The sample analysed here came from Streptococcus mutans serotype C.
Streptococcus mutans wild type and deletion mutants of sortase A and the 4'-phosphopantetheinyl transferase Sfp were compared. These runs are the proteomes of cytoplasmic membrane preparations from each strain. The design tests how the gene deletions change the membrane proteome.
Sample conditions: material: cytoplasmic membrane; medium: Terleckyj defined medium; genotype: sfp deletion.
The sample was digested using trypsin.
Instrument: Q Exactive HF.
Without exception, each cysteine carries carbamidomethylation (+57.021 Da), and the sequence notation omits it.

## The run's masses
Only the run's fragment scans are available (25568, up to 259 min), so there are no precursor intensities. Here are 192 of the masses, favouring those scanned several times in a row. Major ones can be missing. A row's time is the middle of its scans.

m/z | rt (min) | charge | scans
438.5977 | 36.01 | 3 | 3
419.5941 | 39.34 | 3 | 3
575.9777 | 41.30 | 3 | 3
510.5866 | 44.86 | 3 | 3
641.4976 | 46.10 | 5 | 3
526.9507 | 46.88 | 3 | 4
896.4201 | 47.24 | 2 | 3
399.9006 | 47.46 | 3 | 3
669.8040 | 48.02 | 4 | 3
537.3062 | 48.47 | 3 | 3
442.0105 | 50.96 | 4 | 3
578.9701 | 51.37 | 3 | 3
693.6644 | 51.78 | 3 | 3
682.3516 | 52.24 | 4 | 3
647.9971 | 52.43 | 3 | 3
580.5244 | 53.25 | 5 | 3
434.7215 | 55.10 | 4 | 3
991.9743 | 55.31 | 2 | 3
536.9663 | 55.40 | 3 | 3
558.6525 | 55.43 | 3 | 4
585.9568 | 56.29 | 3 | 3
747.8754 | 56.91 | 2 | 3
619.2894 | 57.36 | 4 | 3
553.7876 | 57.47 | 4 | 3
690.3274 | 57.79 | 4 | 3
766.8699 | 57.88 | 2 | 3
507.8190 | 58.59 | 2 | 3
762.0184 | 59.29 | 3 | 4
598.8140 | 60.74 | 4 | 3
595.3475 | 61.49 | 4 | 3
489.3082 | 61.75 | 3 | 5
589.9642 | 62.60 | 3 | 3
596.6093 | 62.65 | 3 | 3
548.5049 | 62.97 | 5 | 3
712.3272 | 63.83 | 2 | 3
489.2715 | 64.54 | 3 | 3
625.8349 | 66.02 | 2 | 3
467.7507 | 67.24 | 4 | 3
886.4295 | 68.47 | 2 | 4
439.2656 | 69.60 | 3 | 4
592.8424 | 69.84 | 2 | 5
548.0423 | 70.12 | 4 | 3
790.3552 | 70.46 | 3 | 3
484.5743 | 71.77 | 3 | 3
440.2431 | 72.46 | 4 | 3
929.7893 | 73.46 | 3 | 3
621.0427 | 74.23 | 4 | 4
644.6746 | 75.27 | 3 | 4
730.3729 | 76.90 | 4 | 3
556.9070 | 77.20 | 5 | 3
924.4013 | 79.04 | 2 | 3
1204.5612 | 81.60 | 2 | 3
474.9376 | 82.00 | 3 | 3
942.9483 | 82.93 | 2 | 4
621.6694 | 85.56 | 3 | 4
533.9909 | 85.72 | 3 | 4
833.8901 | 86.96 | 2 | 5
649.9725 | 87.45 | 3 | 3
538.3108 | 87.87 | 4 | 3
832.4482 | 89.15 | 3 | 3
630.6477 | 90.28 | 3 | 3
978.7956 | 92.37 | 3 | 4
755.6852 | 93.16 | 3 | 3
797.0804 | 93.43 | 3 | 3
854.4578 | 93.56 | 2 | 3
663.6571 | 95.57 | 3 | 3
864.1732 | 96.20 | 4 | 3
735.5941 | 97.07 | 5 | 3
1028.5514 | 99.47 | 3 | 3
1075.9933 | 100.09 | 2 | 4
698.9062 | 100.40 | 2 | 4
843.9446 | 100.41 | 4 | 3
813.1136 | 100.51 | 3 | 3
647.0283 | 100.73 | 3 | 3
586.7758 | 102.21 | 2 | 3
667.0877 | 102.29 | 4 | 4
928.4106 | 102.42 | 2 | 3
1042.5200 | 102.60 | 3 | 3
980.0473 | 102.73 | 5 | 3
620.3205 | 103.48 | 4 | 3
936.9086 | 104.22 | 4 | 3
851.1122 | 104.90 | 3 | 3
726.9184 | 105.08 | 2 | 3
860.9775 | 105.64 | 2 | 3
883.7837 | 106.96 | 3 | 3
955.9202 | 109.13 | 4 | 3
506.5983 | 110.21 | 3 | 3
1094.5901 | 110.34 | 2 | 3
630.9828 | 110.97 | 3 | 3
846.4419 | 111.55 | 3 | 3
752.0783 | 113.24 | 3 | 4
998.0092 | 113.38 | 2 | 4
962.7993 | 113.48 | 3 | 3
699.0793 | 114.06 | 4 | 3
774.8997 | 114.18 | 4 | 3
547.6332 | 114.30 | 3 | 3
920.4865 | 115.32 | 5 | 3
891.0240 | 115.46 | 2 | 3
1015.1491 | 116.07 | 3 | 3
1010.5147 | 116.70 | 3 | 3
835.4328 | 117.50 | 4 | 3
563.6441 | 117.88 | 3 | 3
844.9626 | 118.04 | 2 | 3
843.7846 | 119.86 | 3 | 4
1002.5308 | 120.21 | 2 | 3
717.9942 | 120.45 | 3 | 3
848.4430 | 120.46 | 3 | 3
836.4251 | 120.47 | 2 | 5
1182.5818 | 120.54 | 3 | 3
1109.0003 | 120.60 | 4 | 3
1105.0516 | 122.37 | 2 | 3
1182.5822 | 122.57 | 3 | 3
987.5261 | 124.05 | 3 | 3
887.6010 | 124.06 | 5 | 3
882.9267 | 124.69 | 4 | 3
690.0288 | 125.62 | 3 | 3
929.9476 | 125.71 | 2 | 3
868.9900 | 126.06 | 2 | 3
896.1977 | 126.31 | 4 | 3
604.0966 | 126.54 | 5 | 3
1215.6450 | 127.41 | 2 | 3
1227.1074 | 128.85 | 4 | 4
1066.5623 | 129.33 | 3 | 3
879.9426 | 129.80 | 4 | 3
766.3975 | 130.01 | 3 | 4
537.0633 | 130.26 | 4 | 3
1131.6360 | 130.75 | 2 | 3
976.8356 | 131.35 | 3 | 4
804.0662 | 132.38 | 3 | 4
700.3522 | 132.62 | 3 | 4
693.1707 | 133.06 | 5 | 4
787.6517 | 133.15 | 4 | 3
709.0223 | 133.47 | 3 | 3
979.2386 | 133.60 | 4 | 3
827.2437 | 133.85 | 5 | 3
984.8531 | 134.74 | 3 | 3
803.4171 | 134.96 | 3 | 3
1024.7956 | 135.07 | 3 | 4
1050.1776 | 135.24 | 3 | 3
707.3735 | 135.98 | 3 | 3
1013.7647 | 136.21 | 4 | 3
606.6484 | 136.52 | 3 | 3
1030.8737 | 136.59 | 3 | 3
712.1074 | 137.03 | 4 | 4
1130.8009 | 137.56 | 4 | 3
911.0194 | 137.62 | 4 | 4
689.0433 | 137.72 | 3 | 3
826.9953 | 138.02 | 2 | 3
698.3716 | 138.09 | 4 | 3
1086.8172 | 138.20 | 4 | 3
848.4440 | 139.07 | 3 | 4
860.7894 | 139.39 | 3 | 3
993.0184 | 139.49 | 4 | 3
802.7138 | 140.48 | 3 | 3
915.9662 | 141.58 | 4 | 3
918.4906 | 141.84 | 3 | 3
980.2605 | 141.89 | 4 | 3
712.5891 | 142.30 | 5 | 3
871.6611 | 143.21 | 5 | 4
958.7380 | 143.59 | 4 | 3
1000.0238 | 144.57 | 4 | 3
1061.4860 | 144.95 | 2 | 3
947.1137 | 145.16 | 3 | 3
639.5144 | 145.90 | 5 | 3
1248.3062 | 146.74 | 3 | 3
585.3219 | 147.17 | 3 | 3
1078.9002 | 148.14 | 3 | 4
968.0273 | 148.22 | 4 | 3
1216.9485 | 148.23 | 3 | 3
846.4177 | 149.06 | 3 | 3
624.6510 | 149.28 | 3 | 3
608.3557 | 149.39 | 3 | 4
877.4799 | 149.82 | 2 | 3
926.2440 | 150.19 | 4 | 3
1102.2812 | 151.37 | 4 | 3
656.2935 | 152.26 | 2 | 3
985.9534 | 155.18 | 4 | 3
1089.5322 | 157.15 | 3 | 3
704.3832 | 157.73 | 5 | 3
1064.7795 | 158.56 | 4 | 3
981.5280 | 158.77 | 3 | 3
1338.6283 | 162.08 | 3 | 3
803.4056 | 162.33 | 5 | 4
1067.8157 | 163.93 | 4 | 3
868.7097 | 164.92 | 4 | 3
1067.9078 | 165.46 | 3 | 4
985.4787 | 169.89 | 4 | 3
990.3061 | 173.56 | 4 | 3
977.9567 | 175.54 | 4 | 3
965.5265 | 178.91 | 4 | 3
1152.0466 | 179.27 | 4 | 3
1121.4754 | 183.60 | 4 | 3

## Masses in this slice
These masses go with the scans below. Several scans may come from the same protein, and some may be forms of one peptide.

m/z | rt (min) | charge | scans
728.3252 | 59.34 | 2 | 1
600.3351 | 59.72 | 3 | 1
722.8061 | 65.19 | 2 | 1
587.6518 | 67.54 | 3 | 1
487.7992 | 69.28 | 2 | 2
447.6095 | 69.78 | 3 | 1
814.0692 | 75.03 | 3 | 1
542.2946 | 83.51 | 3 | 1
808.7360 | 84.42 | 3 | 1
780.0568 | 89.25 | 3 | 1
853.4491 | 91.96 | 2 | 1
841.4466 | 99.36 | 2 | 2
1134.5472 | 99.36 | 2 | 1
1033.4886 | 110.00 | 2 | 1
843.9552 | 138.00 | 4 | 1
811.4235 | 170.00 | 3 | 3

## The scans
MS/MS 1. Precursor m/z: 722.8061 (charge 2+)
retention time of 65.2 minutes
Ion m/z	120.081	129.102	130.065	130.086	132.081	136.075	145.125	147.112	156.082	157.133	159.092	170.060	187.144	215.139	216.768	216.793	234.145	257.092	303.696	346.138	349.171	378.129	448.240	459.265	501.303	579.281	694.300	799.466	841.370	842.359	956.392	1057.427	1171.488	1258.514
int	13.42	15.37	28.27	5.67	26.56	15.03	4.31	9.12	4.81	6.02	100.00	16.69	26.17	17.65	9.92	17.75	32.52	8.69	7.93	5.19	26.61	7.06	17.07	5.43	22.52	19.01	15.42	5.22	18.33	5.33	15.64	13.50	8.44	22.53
Ions assigned: 147.112: y1, 234.145: y2, 349.171: y3, 448.240: y4, 579.281: y5, 694.300: y6, 841.370: y7, 956.392: y8, 1171.488: y10, 1258.514: y11, 129.102: y1-H2O, 130.086: y1-NH3, 378.129: int(DFD), 120.081: imm(F), 159.092: imm(W)
Candidate sequences:
* WSNTDFDMVDSK	high, 99%

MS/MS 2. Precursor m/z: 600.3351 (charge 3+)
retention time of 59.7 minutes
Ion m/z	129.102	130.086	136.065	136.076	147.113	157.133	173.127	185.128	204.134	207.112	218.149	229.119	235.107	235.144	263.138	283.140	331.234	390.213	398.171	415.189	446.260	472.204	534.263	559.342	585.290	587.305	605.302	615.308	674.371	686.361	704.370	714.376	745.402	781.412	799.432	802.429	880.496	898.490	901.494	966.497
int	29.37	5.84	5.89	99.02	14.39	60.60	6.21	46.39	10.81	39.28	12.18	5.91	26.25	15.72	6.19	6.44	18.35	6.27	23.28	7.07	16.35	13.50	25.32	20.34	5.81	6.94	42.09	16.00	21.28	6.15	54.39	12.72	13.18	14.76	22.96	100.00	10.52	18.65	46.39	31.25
Ions assigned: 147.113: y1, 218.149: y2, 331.234: y3, 446.260: y4, 559.342: y5, 674.371: y6, 745.402: y7, 802.429: y8, 901.494: y9, 185.128: b2, 799.432: b8, 898.490: b9, 129.102: y1-H2O, 130.086: y1-NH3, 781.412: b8-H2O, 157.133: a2, 229.119: int(DI), 415.189: int(NGKD)
Candidate sequences:
* ALVNGKDTVVGADIDLAK	high, 99%

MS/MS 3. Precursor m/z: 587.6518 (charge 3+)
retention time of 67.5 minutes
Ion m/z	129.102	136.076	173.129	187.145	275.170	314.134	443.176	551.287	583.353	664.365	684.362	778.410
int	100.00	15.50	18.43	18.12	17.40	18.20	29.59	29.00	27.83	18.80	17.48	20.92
Ions assigned: 275.170: y2, 551.287: y4, 664.365: y5, 778.410: y6, 684.362: b6, 129.102: y1-H2O, 314.134: int(PTD), 443.176: int(PTDE)
Candidate sequences:
* LKPTDEVTVNLFEQK	fairly high, 90%

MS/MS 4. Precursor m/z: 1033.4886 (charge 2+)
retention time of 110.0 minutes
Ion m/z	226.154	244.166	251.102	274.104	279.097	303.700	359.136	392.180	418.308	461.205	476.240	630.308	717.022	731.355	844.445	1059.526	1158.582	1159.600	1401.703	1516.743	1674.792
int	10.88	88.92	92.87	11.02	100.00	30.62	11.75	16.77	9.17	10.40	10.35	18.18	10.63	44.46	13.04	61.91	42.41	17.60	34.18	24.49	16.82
Ions assigned: 731.355: y7
Candidate sequences:
* FDQYMYPYVKADLEAGR	low, 45%

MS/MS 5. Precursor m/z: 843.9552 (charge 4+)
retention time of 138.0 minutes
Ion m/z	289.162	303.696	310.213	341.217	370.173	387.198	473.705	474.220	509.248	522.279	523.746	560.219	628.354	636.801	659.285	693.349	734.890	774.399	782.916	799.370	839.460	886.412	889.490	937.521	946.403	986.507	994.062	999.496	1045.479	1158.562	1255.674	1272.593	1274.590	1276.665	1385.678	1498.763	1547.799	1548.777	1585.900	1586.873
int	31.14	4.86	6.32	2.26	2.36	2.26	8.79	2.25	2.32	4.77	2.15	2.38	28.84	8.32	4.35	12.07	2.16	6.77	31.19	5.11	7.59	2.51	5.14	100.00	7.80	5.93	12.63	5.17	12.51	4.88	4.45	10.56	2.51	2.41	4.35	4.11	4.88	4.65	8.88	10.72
Ions assigned: none
Candidate sequences: no confident match

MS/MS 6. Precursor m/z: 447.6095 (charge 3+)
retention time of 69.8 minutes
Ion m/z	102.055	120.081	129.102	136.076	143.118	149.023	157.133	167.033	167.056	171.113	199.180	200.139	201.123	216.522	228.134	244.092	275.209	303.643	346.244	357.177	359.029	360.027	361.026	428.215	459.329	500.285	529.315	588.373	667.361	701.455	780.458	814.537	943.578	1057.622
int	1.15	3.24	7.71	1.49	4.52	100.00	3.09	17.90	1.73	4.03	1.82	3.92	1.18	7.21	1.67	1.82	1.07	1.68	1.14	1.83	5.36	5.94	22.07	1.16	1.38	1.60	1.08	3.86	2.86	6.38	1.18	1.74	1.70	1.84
Ions assigned: 275.209: y2, 346.244: y3, 459.329: y4, 588.373: y5, 701.455: y6, 814.537: y7, 943.578: y8, 1057.622: y9, 529.315: y9²⁺, 171.113: b2, 129.102: y1-H2O, 143.118: a2, 102.055: imm(E)
Candidate sequences:
* VALNEIIEIAKK	fairly high, 90%

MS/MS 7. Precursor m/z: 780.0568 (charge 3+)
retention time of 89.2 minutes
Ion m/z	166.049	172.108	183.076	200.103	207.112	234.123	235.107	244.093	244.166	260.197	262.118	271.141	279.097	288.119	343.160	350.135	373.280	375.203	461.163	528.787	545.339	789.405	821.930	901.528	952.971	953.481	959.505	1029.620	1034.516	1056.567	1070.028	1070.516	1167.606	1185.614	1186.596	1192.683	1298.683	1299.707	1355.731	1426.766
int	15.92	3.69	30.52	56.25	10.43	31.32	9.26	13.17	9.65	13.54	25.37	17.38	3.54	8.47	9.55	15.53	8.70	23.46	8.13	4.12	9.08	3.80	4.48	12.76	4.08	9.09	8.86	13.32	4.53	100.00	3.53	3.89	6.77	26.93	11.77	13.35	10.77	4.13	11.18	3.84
Ions assigned: 260.197: y2, 373.280: y3, 901.528: y8, 1029.620: y9, 1192.683: y10, 1355.731: y11, 1426.766: y12, 821.930: y14²⁺, 952.971: y16²⁺, 1034.516: y17²⁺, 1070.028: y18²⁺, 200.103: b2, 271.141: b3, 183.076: b2-NH3, 172.108: a2, 288.119: int(SEA), 350.135: int(AYD), 953.481: y16²⁺ M+1
Candidate sequences:
* AQAYDFSEAYYKTENAILIK	high, 99%
Likely co-fragmented peptide: NFIEPGLEDLAVSR (2+, m/z 780.41): 262.118: b2, 375.203: b3, 545.339: y5, 789.405: y7, 959.505: y9, 1298.683: y12

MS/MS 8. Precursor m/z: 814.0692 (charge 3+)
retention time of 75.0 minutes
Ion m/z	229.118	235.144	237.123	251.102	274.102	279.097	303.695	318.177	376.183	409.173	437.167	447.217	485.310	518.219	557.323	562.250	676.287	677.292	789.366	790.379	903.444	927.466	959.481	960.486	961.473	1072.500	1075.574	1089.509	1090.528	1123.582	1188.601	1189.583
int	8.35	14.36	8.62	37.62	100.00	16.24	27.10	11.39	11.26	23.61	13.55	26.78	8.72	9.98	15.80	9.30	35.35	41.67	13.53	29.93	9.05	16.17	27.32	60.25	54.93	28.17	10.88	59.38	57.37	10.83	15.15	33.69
Ions assigned: 318.177: y3, 447.217: y8²⁺, 557.323: b5, 927.466: b9, 1123.582: b11-H2O
Candidate sequences:
* RVIGMPGDTITYENDM(+15.99)LSINGK	low, 60%

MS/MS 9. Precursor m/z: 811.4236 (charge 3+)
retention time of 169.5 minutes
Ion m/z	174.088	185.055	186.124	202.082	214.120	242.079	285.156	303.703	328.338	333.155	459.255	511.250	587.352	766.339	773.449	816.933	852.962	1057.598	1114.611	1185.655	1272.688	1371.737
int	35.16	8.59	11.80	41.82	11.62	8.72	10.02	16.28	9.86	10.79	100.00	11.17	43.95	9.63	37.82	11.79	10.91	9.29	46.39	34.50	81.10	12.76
Ions assigned: none
Candidate sequences: not identified

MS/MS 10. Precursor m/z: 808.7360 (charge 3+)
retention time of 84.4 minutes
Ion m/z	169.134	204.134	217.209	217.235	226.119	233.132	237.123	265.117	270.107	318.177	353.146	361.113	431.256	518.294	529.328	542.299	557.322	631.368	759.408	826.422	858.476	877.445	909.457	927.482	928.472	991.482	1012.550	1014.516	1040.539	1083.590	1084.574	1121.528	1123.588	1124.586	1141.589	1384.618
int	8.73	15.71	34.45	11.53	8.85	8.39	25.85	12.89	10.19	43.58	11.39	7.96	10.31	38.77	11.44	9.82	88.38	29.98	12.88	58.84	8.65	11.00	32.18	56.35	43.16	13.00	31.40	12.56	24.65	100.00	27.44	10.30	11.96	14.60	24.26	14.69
Ions assigned: 204.134: y2, 318.177: y3, 431.256: y4, 518.294: y5, 631.368: y6, 877.445: y8, 991.482: y9, 1384.618: y12, 557.322: b5, 826.422: b8, 927.482: b9, 1040.539: b10, 1141.589: b11, 909.457: b9-H2O, 1123.588: b11-H2O, 1124.586: b11-NH3, 529.328: a5, 237.123: int(TY-CO), 265.117: int(TY), 270.107: int(PGD)
Candidate sequences:
* RVIGMPGDTITYENDMLSINGK	high, 99%

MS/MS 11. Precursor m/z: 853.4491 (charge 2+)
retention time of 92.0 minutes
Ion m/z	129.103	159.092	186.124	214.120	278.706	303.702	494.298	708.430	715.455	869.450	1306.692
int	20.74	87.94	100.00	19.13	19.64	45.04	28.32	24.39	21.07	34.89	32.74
Ions assigned: 494.298: y4, 708.430: y6, 1306.692: y11, 214.120: b2, 129.103: y1-H2O, 186.124: a2, 159.092: imm(W)
Candidate sequences:
* NVWDNQQITIYLAK	fairly high, 90%

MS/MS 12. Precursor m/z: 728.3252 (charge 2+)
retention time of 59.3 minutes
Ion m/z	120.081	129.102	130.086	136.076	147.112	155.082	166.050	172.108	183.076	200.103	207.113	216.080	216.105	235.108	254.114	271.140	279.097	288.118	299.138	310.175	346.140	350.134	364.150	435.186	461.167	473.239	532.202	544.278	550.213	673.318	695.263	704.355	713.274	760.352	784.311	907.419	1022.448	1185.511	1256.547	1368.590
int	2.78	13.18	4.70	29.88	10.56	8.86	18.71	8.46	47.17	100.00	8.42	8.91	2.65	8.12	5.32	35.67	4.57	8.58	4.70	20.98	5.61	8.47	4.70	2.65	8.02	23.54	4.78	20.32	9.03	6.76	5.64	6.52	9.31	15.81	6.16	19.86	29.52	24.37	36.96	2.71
Compared with scan 7, this peptide measures about 882.51 Da lighter. The peaks in common include scan 7's b2 and b3. Moved by the same mass: that scan's y9 to 147.112 (y1 here), y10 to 310.175 (y2 here).
Ions assigned: 147.112: y1, 310.175: y2, 473.239: y3, 544.278: y4, 673.318: y5, 760.352: y6, 907.419: y7, 1022.448: y8, 1185.511: y9, 1256.547: y10, 200.103: b2, 271.140: b3, 129.102: y1-H2O, 130.086: y1-NH3, 183.076: b2-NH3, 254.114: b3-NH3, 532.202: b5-NH3, 172.108: a2, 207.113: int(AY-CO), 235.108: int(AY), 279.097: int(YD), 288.118: int(SEA), 346.140: int(FSE-H2O), 350.134: int(AYD), 364.150: int(FSE), 435.186: int(FSEA), 120.081: imm(F), 136.076: imm(Y)
Candidate sequences:
* AQAYDFSEAYYK	high, 99%

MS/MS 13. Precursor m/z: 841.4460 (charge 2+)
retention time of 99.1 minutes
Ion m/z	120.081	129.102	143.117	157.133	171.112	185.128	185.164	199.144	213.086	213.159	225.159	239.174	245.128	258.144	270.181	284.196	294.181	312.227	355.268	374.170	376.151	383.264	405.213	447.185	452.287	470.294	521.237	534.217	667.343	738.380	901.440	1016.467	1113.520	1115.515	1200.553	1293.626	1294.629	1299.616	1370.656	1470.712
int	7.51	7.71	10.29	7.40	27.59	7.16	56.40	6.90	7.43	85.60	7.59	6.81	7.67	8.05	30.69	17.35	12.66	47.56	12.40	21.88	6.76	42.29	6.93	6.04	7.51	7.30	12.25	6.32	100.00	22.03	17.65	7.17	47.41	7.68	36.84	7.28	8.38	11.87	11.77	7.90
Ions assigned: 294.181: y2, 667.343: y5, 738.380: y6, 901.440: y7, 1016.467: y8, 1113.520: y9, 1200.553: y10, 1299.616: y11, 1370.656: y12, 213.159: b2, 312.227: b3, 383.264: b4, 129.102: y1-H2O, 405.213: y3-H2O, 185.164: a2, 355.268: a4, 143.117: int(VA-CO), 171.112: int(VA), 199.144: int(VV), 213.086: int(PD), 245.128: int(PF), 258.144: int(AVS), 270.181: int(VVA), 374.170: int(PFE), 376.151: int(PDY), 447.185: int(PDYA), 521.237: int(PFEF), 120.081: imm(F)
Candidate sequences:
* LVVAVSPDYAPFEFK	high, 99%

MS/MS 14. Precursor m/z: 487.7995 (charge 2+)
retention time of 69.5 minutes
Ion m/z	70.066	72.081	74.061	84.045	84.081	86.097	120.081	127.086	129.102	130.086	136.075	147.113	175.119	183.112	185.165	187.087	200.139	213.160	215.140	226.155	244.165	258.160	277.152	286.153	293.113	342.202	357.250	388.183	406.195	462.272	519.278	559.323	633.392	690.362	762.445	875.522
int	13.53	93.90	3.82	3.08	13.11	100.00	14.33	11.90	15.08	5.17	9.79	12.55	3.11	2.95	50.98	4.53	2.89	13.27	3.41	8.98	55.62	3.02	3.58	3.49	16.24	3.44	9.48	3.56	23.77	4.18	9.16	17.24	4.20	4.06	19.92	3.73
Ions assigned: 147.113: y1, 244.165: y2, 357.250: y3, 633.392: y5, 762.445: y6, 875.522: y7, 213.160: b2, 342.202: b3, 129.102: y1-H2O, 130.086: y1-NH3, 226.155: y2-H2O, 185.165: a2, 277.152: int(YL), 293.113: int(EY), 406.195: int(LEY), 519.278: int(LEYL), 70.066: imm(P), 72.081: imm(V), 84.045: imm(E-H2O), 84.081: imm(K-NH3), 86.097: imm(L/I), 136.075: imm(Y)
Candidate sequences:
* VLEYLLPK	high, 99%

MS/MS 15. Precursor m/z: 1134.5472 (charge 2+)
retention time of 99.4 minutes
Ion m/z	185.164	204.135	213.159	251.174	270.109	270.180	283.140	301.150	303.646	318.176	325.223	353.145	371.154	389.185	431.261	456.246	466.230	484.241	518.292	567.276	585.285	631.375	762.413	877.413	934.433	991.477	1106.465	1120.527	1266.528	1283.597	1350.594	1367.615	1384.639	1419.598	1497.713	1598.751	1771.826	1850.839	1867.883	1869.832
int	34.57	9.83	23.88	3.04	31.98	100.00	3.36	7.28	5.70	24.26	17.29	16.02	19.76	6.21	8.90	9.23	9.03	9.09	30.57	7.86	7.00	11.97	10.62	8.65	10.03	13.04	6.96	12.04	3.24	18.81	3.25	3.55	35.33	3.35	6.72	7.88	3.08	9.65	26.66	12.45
Compared with scan 10, the neutral mass is about 156.11 Da lighter. The peaks in common include scan 10's y2, y3, y4, y5, y6, y9 and y12.
Ions assigned: 204.135: y2, 318.176: y3, 431.261: y4, 518.292: y5, 631.375: y6, 762.413: y7, 991.477: y9, 1120.527: y10, 1283.597: y11, 1384.639: y12, 1497.713: y13, 1598.751: y14, 1867.883: y17, 934.433: y17²⁺, 213.159: b2, 270.180: b3, 301.150: y3-NH3, 1367.615: y12-NH3, 877.413: y16-NH3²⁺, 1850.839: y17-NH3, 185.164: a2, 270.109: int(PGD), 371.154: int(PGDT), 484.241: int(PGDTI), 585.285: int(PGDTIT)
Candidate sequences:
* VIGMPGDTITYENDMLSINGK	high, 99%

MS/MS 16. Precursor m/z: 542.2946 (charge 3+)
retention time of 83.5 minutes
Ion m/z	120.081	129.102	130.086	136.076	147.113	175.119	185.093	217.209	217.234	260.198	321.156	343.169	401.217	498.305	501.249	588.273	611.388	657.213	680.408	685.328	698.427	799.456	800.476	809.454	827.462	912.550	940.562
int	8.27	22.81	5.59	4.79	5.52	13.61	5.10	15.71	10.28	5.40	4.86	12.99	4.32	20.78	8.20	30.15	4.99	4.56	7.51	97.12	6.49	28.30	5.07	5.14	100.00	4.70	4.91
Ions assigned: 175.119: y1, 501.249: y3, 588.273: y4, 685.328: y5, 343.169: y5²⁺, 498.305: b4, 611.388: b5, 698.427: b6, 827.462: b7, 940.562: b8, 321.156: y2-NH3, 680.408: b6-H2O, 809.454: b7-H2O, 912.550: a8, 185.093: int(PS), 136.076: imm(Y)
Candidate sequences:
* IRIDLSEIPSYYR	high, 99%

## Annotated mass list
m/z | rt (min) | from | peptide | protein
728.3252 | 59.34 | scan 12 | AQAYDFSEAYYK | Amino acid transporter, amino acid-binding protein (Q8DUS9)
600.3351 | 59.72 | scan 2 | ALVNGKDTVVGADIDLAK | Amino acid transporter, amino acid-binding protein (Q8DUS9)
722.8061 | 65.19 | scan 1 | WSNTDFDMVDSK | Glycosyltransferase (A0AAX1K4J5)
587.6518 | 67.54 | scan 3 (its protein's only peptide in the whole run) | LKPTDEVTVNLFEQK | leuD (rests on one peptide)
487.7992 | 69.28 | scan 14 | VLEYLLPK | Glycosyltransferase (A0AAX1K4J5)
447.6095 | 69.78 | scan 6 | VALNEIIEIAKK | nusB
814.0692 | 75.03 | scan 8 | RVIGMPGDTITYENDM(+15.99)LSINGK (uncertain) | lepB, if the peptide is right
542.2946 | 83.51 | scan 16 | IRIDLSEIPSYYR | Glycosyltransferase (A0AAX1K4J5)
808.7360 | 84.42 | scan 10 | RVIGMPGDTITYENDMLSINGK | lepB
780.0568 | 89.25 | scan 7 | AQAYDFSEAYYKTENAILIK | Amino acid transporter, amino acid-binding protein (Q8DUS9)
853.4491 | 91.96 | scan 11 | NVWDNQQITIYLAK | Glycosyltransferase (A0AAX1K4J5)
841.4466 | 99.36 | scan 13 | LVVAVSPDYAPFEFK | Amino acid transporter, amino acid-binding protein (Q8DUS9)
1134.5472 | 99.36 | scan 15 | VIGMPGDTITYENDMLSINGK | lepB
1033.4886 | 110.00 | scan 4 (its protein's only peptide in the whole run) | FDQYMYPYVKADLEAGR (only a guess) | Glycyl radical protein (A0AAX1JZT5), if the peptide is right (rests on one peptide)
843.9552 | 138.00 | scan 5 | unassigned | -
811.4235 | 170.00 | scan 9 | unassigned | -

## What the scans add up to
- Scans 1, 11, 14 and 16: 4 peptides of Glycosyltransferase (IGS65_003980, A0AAX1K4J5). These scans cover residues 118-129, 251-258, 272-285 and 318-330 of its 465 residues.
- Scans 2, 7, 12 and 13: 4 peptides of Amino acid transporter, amino acid-binding protein (SMU_817, Q8DUS9). These scans cover residues 40-72 and 115-134 of its 271 residues.
- Scans 10 and 15: 2 peptides of Signal peptidase I (lepB, A0AAX1K2A8). These scans cover residues 72-93 of its 195 residues. Scan 8 may belong here too.